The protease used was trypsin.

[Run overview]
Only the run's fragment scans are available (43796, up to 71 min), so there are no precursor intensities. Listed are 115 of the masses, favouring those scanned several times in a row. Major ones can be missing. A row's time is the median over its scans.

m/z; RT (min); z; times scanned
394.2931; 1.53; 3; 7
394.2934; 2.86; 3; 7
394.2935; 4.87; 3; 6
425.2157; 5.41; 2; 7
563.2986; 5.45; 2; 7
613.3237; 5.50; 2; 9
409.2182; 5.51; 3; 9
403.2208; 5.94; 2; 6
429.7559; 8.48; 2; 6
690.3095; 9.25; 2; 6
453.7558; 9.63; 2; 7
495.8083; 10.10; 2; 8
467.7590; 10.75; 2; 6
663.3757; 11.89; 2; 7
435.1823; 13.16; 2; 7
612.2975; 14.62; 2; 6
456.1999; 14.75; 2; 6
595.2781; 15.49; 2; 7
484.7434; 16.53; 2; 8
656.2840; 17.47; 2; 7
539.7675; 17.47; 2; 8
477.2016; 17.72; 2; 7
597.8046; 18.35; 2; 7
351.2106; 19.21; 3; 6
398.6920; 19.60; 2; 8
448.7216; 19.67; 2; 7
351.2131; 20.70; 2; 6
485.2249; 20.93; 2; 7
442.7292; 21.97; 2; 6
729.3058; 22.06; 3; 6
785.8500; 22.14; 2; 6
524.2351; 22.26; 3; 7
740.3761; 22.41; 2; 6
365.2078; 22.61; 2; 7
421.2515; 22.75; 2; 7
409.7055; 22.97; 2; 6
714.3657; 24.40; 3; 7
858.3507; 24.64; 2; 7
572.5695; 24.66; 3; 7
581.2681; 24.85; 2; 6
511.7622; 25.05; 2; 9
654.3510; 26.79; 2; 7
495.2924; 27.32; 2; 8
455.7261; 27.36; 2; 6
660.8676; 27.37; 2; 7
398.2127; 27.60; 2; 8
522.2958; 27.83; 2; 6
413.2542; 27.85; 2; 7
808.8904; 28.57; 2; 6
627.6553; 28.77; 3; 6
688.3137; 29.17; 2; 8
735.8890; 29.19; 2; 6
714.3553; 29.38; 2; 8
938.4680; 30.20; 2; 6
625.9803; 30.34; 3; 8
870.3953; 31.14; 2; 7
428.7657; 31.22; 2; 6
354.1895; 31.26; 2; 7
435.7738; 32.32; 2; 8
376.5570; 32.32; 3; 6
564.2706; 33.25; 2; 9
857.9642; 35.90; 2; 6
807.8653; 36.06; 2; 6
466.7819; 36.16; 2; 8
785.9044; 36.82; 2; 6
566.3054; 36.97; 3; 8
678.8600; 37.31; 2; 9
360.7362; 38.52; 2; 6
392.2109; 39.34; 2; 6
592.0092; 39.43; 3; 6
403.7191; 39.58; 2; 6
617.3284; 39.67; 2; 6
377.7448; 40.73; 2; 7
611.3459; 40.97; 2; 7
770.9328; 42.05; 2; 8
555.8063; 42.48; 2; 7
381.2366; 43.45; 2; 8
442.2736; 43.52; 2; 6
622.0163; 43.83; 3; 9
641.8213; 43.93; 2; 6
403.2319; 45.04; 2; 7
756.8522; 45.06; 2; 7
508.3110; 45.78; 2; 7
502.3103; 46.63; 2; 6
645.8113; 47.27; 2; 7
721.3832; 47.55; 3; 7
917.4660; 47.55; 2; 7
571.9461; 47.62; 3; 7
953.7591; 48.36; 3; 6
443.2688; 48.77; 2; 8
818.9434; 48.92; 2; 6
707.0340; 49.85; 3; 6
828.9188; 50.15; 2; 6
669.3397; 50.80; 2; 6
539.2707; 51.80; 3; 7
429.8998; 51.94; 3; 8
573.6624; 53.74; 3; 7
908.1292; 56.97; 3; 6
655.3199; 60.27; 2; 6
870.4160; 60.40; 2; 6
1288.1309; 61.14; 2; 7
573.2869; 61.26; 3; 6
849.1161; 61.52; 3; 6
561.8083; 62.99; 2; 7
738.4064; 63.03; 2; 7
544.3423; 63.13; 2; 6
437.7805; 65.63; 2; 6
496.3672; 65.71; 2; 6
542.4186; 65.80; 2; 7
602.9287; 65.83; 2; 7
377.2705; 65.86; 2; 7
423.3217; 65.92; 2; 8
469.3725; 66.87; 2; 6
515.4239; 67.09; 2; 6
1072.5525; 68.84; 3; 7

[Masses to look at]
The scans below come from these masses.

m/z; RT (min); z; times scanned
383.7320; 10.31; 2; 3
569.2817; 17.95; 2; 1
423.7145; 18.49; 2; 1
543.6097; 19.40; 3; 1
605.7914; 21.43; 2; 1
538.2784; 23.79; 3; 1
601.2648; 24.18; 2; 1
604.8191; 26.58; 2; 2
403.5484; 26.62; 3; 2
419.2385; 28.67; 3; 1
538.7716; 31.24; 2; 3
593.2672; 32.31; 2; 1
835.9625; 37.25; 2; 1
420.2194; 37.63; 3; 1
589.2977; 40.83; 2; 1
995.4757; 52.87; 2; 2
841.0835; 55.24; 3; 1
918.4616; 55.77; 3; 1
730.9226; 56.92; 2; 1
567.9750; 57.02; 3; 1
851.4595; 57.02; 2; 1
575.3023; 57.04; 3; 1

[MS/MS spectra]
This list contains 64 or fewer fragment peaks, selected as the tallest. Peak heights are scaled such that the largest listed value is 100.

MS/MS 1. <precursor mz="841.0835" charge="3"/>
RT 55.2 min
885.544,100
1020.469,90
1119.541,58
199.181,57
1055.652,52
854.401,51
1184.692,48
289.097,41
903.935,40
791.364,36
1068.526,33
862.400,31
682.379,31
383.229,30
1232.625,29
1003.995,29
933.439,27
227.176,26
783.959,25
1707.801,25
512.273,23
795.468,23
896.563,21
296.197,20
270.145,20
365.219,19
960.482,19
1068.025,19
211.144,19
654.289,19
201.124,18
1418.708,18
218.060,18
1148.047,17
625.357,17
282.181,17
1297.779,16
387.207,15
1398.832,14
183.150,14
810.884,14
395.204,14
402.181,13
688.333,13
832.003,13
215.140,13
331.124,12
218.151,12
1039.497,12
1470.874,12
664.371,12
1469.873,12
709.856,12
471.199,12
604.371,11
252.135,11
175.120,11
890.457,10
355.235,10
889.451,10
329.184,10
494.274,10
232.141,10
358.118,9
Candidate: LLC(cam)GASLVSSDWLVSAAHC(cam)VYGR
Assignment confidence: 99%
Identified fragments:
y1: 175.12
a2: 199.18
internal SL: 201.12
internal C(cam)G: 218.06
b2: 227.18
y2: 232.14
internal C(cam)GA: 289.10
internal GASL: 329.18
b3: 387.21
y3: 395.20
internal LC(cam)GA: 402.18
y4: 494.27
y12(2+): 709.86
y6: 791.36
y14(2+): 810.88
y15(2+): 854.40
y7: 862.40
y16(2+): 903.94
y8: 933.44
y17(2+): 960.48
y18(2+): 1004.00
y9: 1020.47
y20(2+): 1068.03
y20(2+) M+1: 1068.53
y10: 1119.54
y21(2+): 1148.05
y11: 1232.63
y12: 1418.71
y15: 1707.80

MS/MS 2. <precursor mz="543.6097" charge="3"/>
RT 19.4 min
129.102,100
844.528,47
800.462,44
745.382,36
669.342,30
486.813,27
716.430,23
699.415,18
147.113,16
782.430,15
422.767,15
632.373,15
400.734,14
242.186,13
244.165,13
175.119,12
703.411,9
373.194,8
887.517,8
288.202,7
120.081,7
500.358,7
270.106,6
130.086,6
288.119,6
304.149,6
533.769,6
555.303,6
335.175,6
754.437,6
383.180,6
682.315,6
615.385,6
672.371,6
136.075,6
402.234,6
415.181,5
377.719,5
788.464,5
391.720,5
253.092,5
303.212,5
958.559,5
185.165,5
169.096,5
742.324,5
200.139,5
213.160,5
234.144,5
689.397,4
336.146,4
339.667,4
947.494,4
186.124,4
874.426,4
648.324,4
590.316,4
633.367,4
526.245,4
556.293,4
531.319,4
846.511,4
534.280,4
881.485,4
Candidate: M(ox)KTFM(ox)ASPATIDRK
Assignment confidence: 99%
Identified fragments:
imm F: 120.08
y1-H2O: 129.10
y1-NH3: 130.09
y1: 147.11
y2: 303.21
b5(2+): 336.15
y7(2+): 400.73
b7(2+): 415.18
y4: 531.32
y5: 632.37
y6: 703.41
b6: 742.32
y7: 800.46

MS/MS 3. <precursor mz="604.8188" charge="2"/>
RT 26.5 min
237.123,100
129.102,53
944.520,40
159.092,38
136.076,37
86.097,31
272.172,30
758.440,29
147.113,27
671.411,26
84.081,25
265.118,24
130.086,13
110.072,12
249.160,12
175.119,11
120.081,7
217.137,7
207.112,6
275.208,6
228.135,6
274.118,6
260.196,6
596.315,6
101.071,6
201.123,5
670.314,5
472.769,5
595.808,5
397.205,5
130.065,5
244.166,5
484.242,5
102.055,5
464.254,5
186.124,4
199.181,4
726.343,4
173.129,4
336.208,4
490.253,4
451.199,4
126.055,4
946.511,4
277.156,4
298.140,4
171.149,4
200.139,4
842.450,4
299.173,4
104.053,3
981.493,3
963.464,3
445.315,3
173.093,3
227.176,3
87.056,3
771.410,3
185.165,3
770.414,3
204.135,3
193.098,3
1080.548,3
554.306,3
Candidate: TYWSPEAVKK
Assignment confidence: 99%
Identified fragments:
imm K-NH3: 84.08
imm E: 102.06
y1-H2O: 129.10
y1-NH3: 130.09
imm Y: 136.08
y1: 147.11
imm W: 159.09
a2: 237.12
b2: 265.12
internal WS: 274.12
y2: 275.21
internal PEA: 298.14
y6(2+): 336.21
internal PEAV: 397.21
y4: 445.32
b3: 451.20
y8-NH3(2+): 464.25
parent-H2O(2+): 595.81
parent-H2O(2+) M+1: 596.32
y6: 671.41
y7: 758.44
y8: 944.52

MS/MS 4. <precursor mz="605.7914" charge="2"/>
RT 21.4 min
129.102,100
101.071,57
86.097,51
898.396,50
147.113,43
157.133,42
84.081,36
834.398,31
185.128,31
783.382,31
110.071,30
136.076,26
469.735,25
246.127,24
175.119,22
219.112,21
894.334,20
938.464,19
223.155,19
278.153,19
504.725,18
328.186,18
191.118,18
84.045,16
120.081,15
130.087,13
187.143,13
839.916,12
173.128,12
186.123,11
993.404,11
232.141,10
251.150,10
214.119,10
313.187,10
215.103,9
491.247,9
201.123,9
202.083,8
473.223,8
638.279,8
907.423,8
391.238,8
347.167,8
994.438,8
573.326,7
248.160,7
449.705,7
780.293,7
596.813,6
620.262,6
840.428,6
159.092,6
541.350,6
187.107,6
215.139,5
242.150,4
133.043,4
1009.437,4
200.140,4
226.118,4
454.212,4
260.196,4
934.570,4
Candidate: ALQPYM(ox)GGTEK
Assignment confidence: 75%
Identified fragments:
imm E-H2O: 84.05
imm K-NH3: 84.08
imm L/I: 86.10
imm Q: 101.07
y1-H2O: 129.10
y1-NH3: 130.09
imm Y: 136.08
y1: 147.11
a2: 157.13
b2: 185.13
y5(2+): 246.13
b3: 313.19
y8(2+): 449.71
y5: 491.25
y9-H2O(2+): 504.73
y6-H2O: 620.26
y6: 638.28
y8-CH4SO: 834.40
y8: 898.40
y9-NH3: 1009.44

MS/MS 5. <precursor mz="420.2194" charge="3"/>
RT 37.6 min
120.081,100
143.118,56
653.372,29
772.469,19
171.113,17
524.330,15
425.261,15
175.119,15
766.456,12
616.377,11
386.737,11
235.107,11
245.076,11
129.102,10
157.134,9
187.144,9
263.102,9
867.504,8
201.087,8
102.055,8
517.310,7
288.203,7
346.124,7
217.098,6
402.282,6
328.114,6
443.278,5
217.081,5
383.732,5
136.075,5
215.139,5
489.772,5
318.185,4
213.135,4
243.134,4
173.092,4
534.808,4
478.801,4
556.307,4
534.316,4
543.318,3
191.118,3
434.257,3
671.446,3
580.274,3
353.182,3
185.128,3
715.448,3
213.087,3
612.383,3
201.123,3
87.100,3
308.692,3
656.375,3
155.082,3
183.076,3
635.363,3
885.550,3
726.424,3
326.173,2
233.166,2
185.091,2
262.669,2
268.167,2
Candidate: FDETIEVHIR
Assignment confidence: 99%
Identified fragments:
imm E: 102.06
imm F: 120.08
y1: 175.12
internal TI-CO: 187.14
y3(2+): 213.14
internal TI: 215.14
internal DE-CO: 217.08
a2: 235.11
internal IE: 243.13
internal DE: 245.08
y4(2+): 262.67
b2: 263.10
y2: 288.20
y5-H2O(2+): 318.19
internal DET-H2O: 328.11
internal DET: 346.12
y6(2+): 383.73
y3: 425.26
y7(2+): 434.26
y8-H2O(2+): 489.77
y4: 524.33
y5-H2O: 635.36
y5: 653.37
y6: 766.46
y7: 867.50

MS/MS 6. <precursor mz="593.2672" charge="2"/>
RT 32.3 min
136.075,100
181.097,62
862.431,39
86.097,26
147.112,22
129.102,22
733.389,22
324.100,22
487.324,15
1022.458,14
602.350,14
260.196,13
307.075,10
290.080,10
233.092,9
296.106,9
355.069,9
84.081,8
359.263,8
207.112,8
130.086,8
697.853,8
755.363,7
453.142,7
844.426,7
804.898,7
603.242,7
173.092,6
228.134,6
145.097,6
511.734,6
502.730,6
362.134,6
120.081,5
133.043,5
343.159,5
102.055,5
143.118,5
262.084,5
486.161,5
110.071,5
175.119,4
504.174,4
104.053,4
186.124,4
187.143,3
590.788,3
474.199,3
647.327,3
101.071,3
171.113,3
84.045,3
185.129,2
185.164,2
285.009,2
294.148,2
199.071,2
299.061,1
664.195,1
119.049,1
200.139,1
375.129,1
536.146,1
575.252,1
Candidate: YC(cam)EMDGAVIK
Assignment confidence: 99%
Identified fragments:
imm E-H2O: 84.05
imm K-NH3: 84.08
imm L/I: 86.10
imm E: 102.06
imm M: 104.05
y1-H2O: 129.10
y1-NH3: 130.09
imm C(cam): 133.04
imm Y: 136.08
internal AV-CO: 143.12
y1: 147.11
internal AV: 171.11
internal GAV: 228.13
y2: 260.20
internal C(cam)E-CO: 262.08
internal C(cam)E: 290.08
a2: 296.11
b2: 324.10
internal DGAV: 343.16
y3: 359.26
internal MDGA: 375.13
b3: 453.14
y5: 487.32
y9-H2O(2+): 502.73
y9(2+): 511.73
internal C(cam)EMD: 536.15
y6: 602.35
y7: 733.39
y8-H2O: 844.43
y8: 862.43
y9: 1022.46

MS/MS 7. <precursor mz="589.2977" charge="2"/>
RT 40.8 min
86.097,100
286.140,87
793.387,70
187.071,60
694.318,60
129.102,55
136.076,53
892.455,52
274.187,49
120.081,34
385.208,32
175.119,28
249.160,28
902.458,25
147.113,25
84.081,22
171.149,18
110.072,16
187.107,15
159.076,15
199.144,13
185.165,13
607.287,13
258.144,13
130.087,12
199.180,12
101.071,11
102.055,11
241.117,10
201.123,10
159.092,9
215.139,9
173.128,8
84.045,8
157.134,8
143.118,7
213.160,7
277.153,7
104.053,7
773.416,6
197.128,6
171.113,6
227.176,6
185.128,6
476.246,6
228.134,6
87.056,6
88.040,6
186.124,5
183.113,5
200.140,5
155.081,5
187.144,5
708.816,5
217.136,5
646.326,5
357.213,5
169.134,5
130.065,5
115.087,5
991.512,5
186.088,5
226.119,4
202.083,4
Candidate: DAVVVSMSDVR
Assignment confidence: 99%
Identified fragments:
a1: 88.04
imm M: 104.05
internal AV-CO: 143.12
a2: 159.08
internal AV: 171.11
internal VV-CO: 171.15
y1: 175.12
b2: 187.07
internal VS: 187.11
internal VV: 199.14
a3: 258.14
y2: 274.19
b3: 286.14
a4: 357.21
b4: 385.21
y4: 476.25
y5: 607.29
y6: 694.32
y7: 793.39
y8: 892.46

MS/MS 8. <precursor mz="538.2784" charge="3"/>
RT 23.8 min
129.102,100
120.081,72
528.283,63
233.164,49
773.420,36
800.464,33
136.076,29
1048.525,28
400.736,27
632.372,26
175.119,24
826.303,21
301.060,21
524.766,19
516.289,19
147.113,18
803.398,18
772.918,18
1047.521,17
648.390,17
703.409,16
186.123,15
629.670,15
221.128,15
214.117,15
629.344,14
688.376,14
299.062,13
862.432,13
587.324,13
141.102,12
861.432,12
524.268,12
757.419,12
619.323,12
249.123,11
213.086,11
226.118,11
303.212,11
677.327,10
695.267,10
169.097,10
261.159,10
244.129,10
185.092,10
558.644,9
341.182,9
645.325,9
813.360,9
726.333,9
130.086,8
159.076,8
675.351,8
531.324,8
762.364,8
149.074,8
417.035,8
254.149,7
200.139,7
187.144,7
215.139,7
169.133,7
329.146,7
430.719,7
Relative to scan 2, the neutral mass is about 15.99 Da lighter. The peaks in common include that scan's y1, y2, y4, y5, y6, y7 and y7(2+). Moved by the same mass: scan 2's b6 to 726.33.
Candidate: MKTFM(ox)ASPATIDRK
Assignment confidence: 75%
Alternative assignments: M(ox)KTFMASPATIDRK [25%]
Too few site-determining ions to place the modification firmly.
Identified fragments for the first candidate:
imm F: 120.08
y1-H2O: 129.10
y1-NH3: 130.09
y1: 147.11
y2: 303.21
y7(2+): 400.74
y4: 531.32
y5: 632.37
y6: 703.41
b6: 726.33
y7: 800.46
b7: 813.36

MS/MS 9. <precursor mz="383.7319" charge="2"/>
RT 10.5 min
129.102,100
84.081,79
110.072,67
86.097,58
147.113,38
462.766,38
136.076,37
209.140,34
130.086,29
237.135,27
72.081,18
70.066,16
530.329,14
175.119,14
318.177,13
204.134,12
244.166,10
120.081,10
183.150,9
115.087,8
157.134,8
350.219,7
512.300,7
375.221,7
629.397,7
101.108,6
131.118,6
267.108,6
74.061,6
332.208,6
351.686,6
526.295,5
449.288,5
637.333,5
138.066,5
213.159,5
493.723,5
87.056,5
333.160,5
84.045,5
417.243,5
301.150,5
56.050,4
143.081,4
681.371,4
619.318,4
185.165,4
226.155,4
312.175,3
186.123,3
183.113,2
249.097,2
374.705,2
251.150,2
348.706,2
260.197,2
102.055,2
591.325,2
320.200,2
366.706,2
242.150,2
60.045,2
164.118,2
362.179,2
Candidate: HVLVNGK
Assignment confidence: 99%
Identified fragments:
imm V: 72.08
imm K-NH3: 84.08
imm L/I: 86.10
imm N: 87.06
imm K: 101.11
imm H: 110.07
y1-H2O: 129.10
y1-NH3: 130.09
y1: 147.11
internal VL-CO: 185.17
y2-H2O: 186.12
y2: 204.13
a2: 209.14
internal VL: 213.16
b2: 237.14
y3-NH3: 301.15
y3: 318.18
b3-H2O: 332.21
b3: 350.22
parent-NH3(2+): 375.22
y4: 417.24
b4: 449.29
y5: 530.33
y6: 629.40

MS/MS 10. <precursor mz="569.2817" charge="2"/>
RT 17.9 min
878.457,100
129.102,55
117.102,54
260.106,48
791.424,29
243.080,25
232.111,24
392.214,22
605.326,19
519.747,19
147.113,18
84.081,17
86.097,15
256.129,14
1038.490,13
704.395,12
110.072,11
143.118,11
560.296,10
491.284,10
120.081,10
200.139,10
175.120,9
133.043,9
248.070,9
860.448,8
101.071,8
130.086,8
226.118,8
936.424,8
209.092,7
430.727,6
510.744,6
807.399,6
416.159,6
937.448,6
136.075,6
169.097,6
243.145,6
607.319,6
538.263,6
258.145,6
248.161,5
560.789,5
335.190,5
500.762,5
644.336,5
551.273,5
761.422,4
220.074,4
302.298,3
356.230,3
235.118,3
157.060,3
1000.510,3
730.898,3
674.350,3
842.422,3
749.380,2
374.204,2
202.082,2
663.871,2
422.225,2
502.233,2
Candidate: VC(cam)SSVNVGSTK
Assignment confidence: 99%
Identified fragments:
imm K-NH3: 84.08
y1-H2O: 129.10
y1-NH3: 130.09
imm C(cam): 133.04
y1: 147.11
internal C(cam)S-CO: 220.07
a2: 232.11
internal C(cam)S: 248.07
y2: 248.16
b2: 260.11
y3: 335.19
y4-H2O: 374.20
y4: 392.21
b4-H2O: 416.16
y9-H2O(2+): 430.73
y5: 491.28
y10-H2O(2+): 510.74
y10(2+): 519.75
y6: 605.33
y7: 704.40
y8: 791.42
y9-H2O: 860.45
y9: 878.46
y10: 1038.49

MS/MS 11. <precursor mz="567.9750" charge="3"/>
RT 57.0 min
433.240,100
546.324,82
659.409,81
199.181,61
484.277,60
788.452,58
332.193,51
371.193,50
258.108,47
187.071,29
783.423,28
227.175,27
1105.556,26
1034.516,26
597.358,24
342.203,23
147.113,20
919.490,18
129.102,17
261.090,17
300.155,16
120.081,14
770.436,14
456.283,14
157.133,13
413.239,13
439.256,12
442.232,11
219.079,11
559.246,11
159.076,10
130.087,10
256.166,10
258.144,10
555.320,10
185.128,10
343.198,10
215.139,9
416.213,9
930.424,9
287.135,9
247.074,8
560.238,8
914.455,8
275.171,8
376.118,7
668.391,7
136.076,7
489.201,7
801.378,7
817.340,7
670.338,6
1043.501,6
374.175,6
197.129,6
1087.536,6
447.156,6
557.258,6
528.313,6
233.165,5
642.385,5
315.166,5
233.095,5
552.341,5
Candidate: LLDAAIADMELITGQK
Assignment confidence: 99%
Identified fragments:
y1-H2O: 129.10
y1-NH3: 130.09
y1: 147.11
internal AI-CO: 157.13
internal TG: 159.08
internal AI: 185.13
internal DA: 187.07
internal IT-H2O: 197.13
a2: 199.18
internal IT: 215.14
internal DM-CO: 219.08
b2: 227.18
internal ME-CO: 233.10
internal DM: 247.07
internal AAI: 256.17
internal DAA: 258.11
y2-NH3: 258.14
internal ME: 261.09
y2: 275.17
internal TGQ: 287.14
internal LDA: 300.16
y3-NH3: 315.17
y3: 332.19
b3: 342.20
internal LDAA: 371.19
internal MEL: 374.18
internal DME: 376.12
b4: 413.24
y4-NH3: 416.21
y4: 433.24
internal ADME: 447.16
a5: 456.28
b5: 484.28
internal DMEL: 489.20
y5-H2O: 528.31
y5: 546.32
b6: 597.36
y6-NH3: 642.39
y6: 659.41
b7: 668.39
y7-H2O: 770.44
b8: 783.42
y7: 788.45
y8: 919.49
y9: 1034.52
b10: 1043.50
y10-H2O: 1087.54
y10: 1105.56

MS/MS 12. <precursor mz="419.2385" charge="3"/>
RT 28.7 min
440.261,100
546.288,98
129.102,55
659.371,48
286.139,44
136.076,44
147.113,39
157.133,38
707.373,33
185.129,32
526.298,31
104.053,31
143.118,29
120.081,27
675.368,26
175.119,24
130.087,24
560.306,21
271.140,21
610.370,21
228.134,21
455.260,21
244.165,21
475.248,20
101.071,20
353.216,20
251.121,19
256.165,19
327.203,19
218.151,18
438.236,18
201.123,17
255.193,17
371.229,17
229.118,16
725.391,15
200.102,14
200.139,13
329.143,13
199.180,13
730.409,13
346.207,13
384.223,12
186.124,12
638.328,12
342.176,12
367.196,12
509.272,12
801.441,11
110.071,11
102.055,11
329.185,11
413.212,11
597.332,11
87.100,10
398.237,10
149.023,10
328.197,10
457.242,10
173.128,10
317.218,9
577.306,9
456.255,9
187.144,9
Candidate: LAAAQAAIAEQAK
Assignment confidence: 99%
Identified fragments:
imm Q: 101.07
imm E: 102.06
y1-H2O: 129.10
y1-NH3: 130.09
y1: 147.11
a2: 157.13
b2: 185.13
y2-H2O: 200.14
y2-NH3: 201.12
y2: 218.15
b3: 256.17
internal AAQ: 271.14
b4: 327.20
y3-H2O: 328.20
internal AEQ: 329.14
y3-NH3: 329.19
internal AAAQ: 342.18
y3: 346.21
internal QAAI: 384.22
b5-NH3: 438.24
b5: 455.26
y9-H2O(2+): 456.26
y4-H2O: 457.24
y4: 475.25
b6-NH3: 509.27
b6: 526.30
y5: 546.29
b7: 597.33
y6: 659.37
y7: 730.41
y8: 801.44

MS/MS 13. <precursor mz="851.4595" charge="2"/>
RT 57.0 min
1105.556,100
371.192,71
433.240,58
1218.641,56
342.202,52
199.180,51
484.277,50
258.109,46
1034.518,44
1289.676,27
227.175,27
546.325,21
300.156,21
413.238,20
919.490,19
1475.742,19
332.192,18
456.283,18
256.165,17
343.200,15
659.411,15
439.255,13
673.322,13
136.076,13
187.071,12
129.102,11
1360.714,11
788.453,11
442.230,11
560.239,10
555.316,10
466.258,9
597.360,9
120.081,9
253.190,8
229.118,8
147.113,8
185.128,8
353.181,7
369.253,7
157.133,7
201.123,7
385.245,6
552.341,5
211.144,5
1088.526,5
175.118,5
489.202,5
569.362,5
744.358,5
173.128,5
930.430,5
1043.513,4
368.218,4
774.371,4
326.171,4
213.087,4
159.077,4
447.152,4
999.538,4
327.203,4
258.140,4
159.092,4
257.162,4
Same neutral mass as scan 11, in a different charge state and at about the same time. Shared peaks include that scan's y3, y4, y5, y6, y7, y8, y9 and y10.
Candidate: LLDAAIADMELITGQK
Assignment confidence: 99%
Identified fragments:
y1-H2O: 129.10
y1: 147.11
internal AI-CO: 157.13
internal TG: 159.08
internal AI: 185.13
internal DA: 187.07
a2: 199.18
internal LD-CO: 201.12
b2: 227.18
internal LD: 229.12
internal AAI: 256.17
y2-H2O: 257.16
internal DAA: 258.11
internal LDA: 300.16
internal AAIA: 327.20
y3: 332.19
b3: 342.20
internal LDAA: 371.19
a4: 385.25
b4: 413.24
y4: 433.24
internal ADME: 447.15
a5: 456.28
b5: 484.28
internal DMEL: 489.20
y5: 546.33
a6: 569.36
b6: 597.36
y6: 659.41
y7: 788.45
y8: 919.49
y9: 1034.52
b10: 1043.51
y10-NH3: 1088.53
y10: 1105.56
y11: 1218.64
y12: 1289.68
y13: 1360.71
y14: 1475.74

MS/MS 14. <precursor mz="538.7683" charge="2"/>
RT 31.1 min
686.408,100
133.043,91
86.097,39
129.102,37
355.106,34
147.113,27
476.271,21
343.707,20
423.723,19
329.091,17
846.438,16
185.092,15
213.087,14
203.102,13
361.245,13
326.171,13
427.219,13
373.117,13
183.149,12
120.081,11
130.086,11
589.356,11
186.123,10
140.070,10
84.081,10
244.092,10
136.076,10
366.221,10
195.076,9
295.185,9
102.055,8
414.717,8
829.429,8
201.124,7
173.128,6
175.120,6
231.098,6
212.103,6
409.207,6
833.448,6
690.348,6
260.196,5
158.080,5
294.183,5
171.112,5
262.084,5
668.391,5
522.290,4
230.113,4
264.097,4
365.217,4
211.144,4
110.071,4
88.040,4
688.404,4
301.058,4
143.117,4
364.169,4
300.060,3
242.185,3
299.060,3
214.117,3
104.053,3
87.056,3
Candidate: none found

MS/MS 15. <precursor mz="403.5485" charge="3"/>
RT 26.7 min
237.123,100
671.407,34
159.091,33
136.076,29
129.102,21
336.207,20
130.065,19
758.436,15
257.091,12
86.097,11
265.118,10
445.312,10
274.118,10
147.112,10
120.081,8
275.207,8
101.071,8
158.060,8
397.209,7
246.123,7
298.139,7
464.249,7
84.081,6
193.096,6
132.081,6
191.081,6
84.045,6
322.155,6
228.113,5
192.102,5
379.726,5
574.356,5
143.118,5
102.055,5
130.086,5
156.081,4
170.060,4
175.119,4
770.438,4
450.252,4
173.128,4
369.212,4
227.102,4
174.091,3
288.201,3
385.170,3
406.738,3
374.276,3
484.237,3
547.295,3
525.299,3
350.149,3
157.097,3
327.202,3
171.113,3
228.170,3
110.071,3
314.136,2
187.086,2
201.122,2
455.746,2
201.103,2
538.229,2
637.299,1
Same neutral mass as scan 3, at another charge and at about the same time. The peaks in common include that scan's b2, y1, y2, y4, y6, y6(2+) and y7.
Candidate: TYWSPEAVKK
Assignment confidence: 99%
Identified fragments:
imm E-H2O: 84.05
imm K-NH3: 84.08
imm E: 102.06
y1-H2O: 129.10
y1-NH3: 130.09
imm Y: 136.08
internal AV-CO: 143.12
y1: 147.11
imm W: 159.09
internal AV: 171.11
internal PE: 227.10
internal VK: 228.17
a2: 237.12
internal WS-CO: 246.12
b2: 265.12
internal WS: 274.12
y2: 275.21
internal PEA: 298.14
internal SPE: 314.14
internal YW-CO: 322.16
y6-H2O(2+): 327.20
y6(2+): 336.21
internal YW: 350.15
y3: 374.28
y7(2+): 379.73
internal SPEA: 385.17
internal PEAV: 397.21
y4: 445.31
y8-NH3(2+): 464.25
internal PEAVK: 525.30
b4: 538.23
y5: 574.36
y6: 671.41
y7: 758.44

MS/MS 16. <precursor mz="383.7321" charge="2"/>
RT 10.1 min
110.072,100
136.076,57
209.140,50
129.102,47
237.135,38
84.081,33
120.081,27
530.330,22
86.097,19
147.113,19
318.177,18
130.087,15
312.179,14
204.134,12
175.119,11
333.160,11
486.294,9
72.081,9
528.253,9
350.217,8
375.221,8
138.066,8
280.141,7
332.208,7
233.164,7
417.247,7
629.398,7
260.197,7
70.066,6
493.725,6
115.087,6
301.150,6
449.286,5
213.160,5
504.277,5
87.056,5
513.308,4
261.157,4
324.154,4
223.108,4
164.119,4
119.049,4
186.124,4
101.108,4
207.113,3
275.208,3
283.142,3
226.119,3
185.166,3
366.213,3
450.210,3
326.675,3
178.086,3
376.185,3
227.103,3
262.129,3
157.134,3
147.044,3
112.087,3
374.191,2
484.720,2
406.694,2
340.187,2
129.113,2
Same precursor as scan 9 and at about the same time. Recurring here: that scan's b3, b4, y1, y2, y3, y4, y5 and y6.
Candidate: HVLVNGK
Assignment confidence: 99%
Identified fragments:
imm V: 72.08
imm K-NH3: 84.08
imm L/I: 86.10
imm N: 87.06
imm K: 101.11
imm H: 110.07
y1-H2O: 129.10
y1-NH3: 130.09
y1: 147.11
internal VL-CO: 185.17
y2-H2O: 186.12
y2: 204.13
a2: 209.14
internal VL: 213.16
b2: 237.14
y3-NH3: 301.15
y3: 318.18
b3-H2O: 332.21
b3: 350.22
parent-NH3(2+): 375.22
y4: 417.25
b4: 449.29
y5-NH3: 513.31
y5: 530.33
y6: 629.40

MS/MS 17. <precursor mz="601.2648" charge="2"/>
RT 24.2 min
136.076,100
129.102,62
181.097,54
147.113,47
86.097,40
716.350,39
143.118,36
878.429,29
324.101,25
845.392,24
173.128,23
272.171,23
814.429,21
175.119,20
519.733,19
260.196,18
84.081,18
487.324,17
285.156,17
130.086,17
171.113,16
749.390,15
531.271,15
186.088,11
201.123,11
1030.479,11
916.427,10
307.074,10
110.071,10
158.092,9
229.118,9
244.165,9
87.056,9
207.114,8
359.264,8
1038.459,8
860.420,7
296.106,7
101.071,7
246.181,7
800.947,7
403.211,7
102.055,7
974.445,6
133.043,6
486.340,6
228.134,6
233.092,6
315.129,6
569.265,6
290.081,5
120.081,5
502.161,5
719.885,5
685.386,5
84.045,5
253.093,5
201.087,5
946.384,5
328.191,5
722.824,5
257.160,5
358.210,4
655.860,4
Compared with scan 6, this peptide measures about 16.00 Da heavier. Shared peaks include scan 6's b2, y1, y2, y3 and y5. Moved by the same mass, divided by the ion's charge: that scan's y7 to 749.39, y8 to 878.43, y9 to 1038.46, y9(2+) to 519.73.
Candidate: YC(cam)EM(ox)DGAVIK
Assignment confidence: 99%
Identified fragments:
imm E-H2O: 84.05
imm K-NH3: 84.08
imm L/I: 86.10
imm E: 102.06
y1-H2O: 129.10
y1-NH3: 130.09
imm C(cam): 133.04
imm Y: 136.08
y1: 147.11
internal GAV: 228.13
y5(2+): 244.17
y2: 260.20
a2: 296.11
b2: 324.10
y3: 359.26
y5: 487.32
y9(2+): 519.73
parent-CH4SO(2+): 569.27
y7-CH4SO: 685.39
y7: 749.39
y8-CH4SO: 814.43
y8-H2O: 860.42
y8: 878.43
y9: 1038.46
Probable co-eluting peptide: GINAEGQGAMPR (2+, m/z 600.79): b2 171.11, y1 175.12, y2 272.17, b3 285.16, y3 403.21, y5 531.27, y7 716.35, y8 845.39, y9 916.43, y10 1030.48

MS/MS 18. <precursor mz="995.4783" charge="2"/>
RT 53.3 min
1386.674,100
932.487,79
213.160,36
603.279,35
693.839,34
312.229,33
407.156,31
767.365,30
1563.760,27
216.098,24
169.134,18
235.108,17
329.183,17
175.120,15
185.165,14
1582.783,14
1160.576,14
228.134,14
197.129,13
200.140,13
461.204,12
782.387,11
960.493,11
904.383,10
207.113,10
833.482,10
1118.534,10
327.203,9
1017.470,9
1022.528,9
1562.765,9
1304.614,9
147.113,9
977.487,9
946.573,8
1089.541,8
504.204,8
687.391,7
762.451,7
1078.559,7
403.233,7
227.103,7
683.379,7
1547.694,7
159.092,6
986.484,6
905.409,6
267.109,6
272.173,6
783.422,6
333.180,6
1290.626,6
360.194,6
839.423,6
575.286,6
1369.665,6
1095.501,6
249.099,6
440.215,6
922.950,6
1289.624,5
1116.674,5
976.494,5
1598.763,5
Candidate: YAGDPVPEAEC(cam)LANVVER selected as M+1
Assignment confidence: 99%
Identified fragments:
y1: 175.12
a2: 207.11
b2: 235.11
y3: 403.23
b4: 407.16
b5: 504.20
a6: 575.29
b6: 603.28
y6: 687.39
y12(2+): 693.84
y8: 960.49
y9: 1089.54
y10: 1160.58
y11: 1289.62
y11 M+1: 1290.63
y12-NH3: 1369.67
y12: 1386.67
y14: 1582.78

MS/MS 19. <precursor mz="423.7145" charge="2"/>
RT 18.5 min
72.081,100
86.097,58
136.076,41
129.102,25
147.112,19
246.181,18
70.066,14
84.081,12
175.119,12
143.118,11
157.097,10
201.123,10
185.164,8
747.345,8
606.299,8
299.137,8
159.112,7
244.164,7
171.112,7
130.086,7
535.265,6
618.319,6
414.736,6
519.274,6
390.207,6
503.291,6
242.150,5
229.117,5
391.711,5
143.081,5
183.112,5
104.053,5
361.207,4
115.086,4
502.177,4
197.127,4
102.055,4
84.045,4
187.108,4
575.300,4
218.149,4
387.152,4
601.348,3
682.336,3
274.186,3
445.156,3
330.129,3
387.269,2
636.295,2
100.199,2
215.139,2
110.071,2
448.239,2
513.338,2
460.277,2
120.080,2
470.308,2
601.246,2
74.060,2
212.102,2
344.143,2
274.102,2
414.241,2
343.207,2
Candidate: VGDDVDVK
Assignment confidence: 99%
Identified fragments:
imm V: 72.08
imm K-NH3: 84.08
a2: 129.10
y1-NH3: 130.09
y1: 147.11
b2: 157.10
y2: 246.18
internal DDV: 330.13
y3: 361.21
b4: 387.15
internal DDVD: 445.16
y4: 460.28
y5: 575.30
b6: 601.25
y7: 747.35

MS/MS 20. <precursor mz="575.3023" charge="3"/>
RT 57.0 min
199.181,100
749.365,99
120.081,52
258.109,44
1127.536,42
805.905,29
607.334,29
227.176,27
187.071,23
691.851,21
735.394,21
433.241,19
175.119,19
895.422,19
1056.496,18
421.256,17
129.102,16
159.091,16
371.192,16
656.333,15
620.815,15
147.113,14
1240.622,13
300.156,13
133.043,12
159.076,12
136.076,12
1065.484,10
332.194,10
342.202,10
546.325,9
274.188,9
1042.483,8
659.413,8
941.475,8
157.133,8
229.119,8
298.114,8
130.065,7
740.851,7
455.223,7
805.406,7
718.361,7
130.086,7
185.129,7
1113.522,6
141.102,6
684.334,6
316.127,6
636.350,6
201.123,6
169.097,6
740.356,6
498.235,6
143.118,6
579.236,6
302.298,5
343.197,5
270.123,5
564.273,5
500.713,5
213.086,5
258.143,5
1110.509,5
Relative to scan 13, this peptide measures about 21.98 Da heavier. The peaks in common include scan 13's b2, b3, y1, y3, y4, y5 and y6. Shifted by that mass: scan 13's b10 to 1065.48, y9 to 1056.50, y10 to 1127.54, y11 to 1240.62.
Candidate: LLDAAIADMELITGQK, carrying a sodium ion in place of a proton (+21.982 Da) at an undetermined site
Assignment confidence: 90%
Identified fragments:
y1-H2O: 129.10
y1-NH3: 130.09
y1: 147.11
internal AI-CO: 157.13
internal TG: 159.08
internal AI: 185.13
internal DA: 187.07
a2: 199.18
internal LD-CO: 201.12
b2: 227.18
internal LD: 229.12
internal DAA: 258.11
y2-NH3: 258.14
internal LDA: 300.16
y3: 332.19
b3: 342.20
internal LDAA: 371.19
y4: 433.24
y5: 546.33
y10(2+): 564.27
y11(2+): 620.82
y12(2+): 656.33
y6: 659.41
y13(2+): 691.85
y14-H2O(2+): 740.36
y14-NH3(2+): 740.85
y14(2+): 749.37
b8: 805.41
y15(2+): 805.91
y9: 1056.50
b10: 1065.48
y10-NH3: 1110.51
y10: 1127.54
y11: 1240.62

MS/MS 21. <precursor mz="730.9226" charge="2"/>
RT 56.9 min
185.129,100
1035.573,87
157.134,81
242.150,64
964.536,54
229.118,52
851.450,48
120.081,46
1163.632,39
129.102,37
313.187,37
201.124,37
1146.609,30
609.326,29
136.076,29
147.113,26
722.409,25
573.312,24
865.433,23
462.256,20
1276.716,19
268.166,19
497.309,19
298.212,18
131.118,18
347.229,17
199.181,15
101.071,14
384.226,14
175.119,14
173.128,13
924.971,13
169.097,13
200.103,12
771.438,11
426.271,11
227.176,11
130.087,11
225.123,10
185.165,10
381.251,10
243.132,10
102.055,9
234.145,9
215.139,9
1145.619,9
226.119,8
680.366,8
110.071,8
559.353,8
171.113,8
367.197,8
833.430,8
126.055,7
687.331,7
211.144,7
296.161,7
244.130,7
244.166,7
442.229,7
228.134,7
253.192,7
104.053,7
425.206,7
Candidate: AIIQAIEIFDSIK
Assignment confidence: 99%
Identified fragments:
imm Q: 101.07
imm E: 102.06
imm F: 120.08
y1-H2O: 129.10
y1-NH3: 130.09
y1: 147.11
a2: 157.13
internal SI-CO: 173.13
b2: 185.13
internal II-CO: 199.18
internal QA: 200.10
internal SI: 201.12
internal II: 227.18
internal IQ: 242.15
b3: 298.21
internal IQA: 313.19
y3: 347.23
b4: 426.27
internal QAIE: 442.23
y4: 462.26
b5: 497.31
y10-H2O(2+): 573.31
y5: 609.33
y6: 722.41
y7: 851.45
y8: 964.54
y9: 1035.57
y10-H2O: 1145.62
y10-NH3: 1146.61
y10: 1163.63
y11: 1276.72

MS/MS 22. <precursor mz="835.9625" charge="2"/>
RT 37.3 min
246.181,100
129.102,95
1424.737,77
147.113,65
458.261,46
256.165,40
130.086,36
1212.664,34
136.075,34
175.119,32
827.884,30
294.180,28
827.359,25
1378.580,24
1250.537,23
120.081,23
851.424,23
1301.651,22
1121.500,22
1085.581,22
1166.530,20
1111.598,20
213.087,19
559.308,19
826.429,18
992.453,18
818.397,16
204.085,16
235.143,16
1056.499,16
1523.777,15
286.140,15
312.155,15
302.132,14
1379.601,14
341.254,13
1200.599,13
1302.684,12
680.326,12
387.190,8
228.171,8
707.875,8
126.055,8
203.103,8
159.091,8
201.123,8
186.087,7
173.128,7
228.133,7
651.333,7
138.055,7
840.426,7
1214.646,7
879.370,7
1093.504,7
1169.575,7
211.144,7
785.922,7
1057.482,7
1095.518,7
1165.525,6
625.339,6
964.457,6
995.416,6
Candidate: VGVITDIRQETPDVK selected as M+1
Assignment confidence: 99%
Identified fragments:
a2: 129.10
y1-NH3: 130.09
y1: 147.11
internal PD: 213.09
a3: 228.17
y2: 246.18
b3: 256.17
internal PDV: 312.16
y4: 458.26
y5: 559.31
y11(2+): 651.33
y12(2+): 707.88
y14(2+): 785.92
y9: 1085.58
b10: 1111.60
y10: 1200.60
b11: 1212.66
y11: 1301.65
b13: 1424.74
b14: 1523.78

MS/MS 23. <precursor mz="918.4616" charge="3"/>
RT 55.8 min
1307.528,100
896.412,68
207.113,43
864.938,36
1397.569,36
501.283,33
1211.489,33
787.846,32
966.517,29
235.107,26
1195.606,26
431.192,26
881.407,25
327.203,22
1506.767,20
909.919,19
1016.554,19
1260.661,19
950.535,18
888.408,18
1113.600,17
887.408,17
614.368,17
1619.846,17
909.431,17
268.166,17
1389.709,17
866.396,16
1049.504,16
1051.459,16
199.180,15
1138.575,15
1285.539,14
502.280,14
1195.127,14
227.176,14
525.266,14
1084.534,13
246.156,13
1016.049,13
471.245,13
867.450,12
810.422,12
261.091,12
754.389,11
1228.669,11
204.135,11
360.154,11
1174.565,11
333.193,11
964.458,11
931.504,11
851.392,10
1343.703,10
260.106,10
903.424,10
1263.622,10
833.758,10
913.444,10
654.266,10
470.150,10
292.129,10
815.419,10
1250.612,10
Candidate: AYQNDEVAQIIYDASNKVDLPAWK selected as M+2
Assignment confidence: 90%
Alternative assignments: AYQN(deam)DEVAQIIYDASNKVDLPAWK selected as M+1 [5%]
A deamidated peptide is hard to tell from a heavier isotope of the unmodified one.
Identified fragments for the first candidate:
a2: 207.11
b2: 235.11
y2: 333.19
y4: 501.28
y5: 614.37
y14(2+): 810.42
y17(2+): 966.52
y18(2+): 1016.05
y18(2+) M+1: 1016.55
b21(2+): 1174.57
y11: 1228.67
y22-NH3(2+): 1250.61
y12: 1343.70
y13: 1506.77
y14: 1619.85

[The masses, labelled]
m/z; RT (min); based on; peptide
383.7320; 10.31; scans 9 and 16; HVLVNGK
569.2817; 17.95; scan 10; VC(cam)SSVNVGSTK
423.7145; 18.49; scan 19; VGDDVDVK
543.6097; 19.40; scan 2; M(ox)KTFM(ox)ASPATIDRK
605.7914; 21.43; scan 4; ALQPYM(ox)GGTEK (uncertain)
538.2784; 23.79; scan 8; MKTFM(ox)ASPATIDRK (site uncertain)
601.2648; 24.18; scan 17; YC(cam)EM(ox)DGAVIK
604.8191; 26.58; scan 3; TYWSPEAVKK
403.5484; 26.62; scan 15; TYWSPEAVKK
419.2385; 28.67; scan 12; LAAAQAAIAEQAK
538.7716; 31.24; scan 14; not assigned
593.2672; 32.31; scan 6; YC(cam)EMDGAVIK
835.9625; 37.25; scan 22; VGVITDIRQETPDVK selected as M+1
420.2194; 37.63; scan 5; FDETIEVHIR
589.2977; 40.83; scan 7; DAVVVSMSDVR
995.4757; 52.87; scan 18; YAGDPVPEAEC(cam)LANVVER selected as M+1
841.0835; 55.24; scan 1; LLC(cam)GASLVSSDWLVSAAHC(cam)VYGR
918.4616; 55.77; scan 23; AYQNDEVAQIIYDASNKVDLPAWK selected as M+2
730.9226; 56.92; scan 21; AIIQAIEIFDSIK
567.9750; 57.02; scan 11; LLDAAIADMELITGQK
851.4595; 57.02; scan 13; LLDAAIADMELITGQK
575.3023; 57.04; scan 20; LLDAAIADMELITGQK and a sodium ion in place of a proton (+21.982 Da), position not fixed by the fragments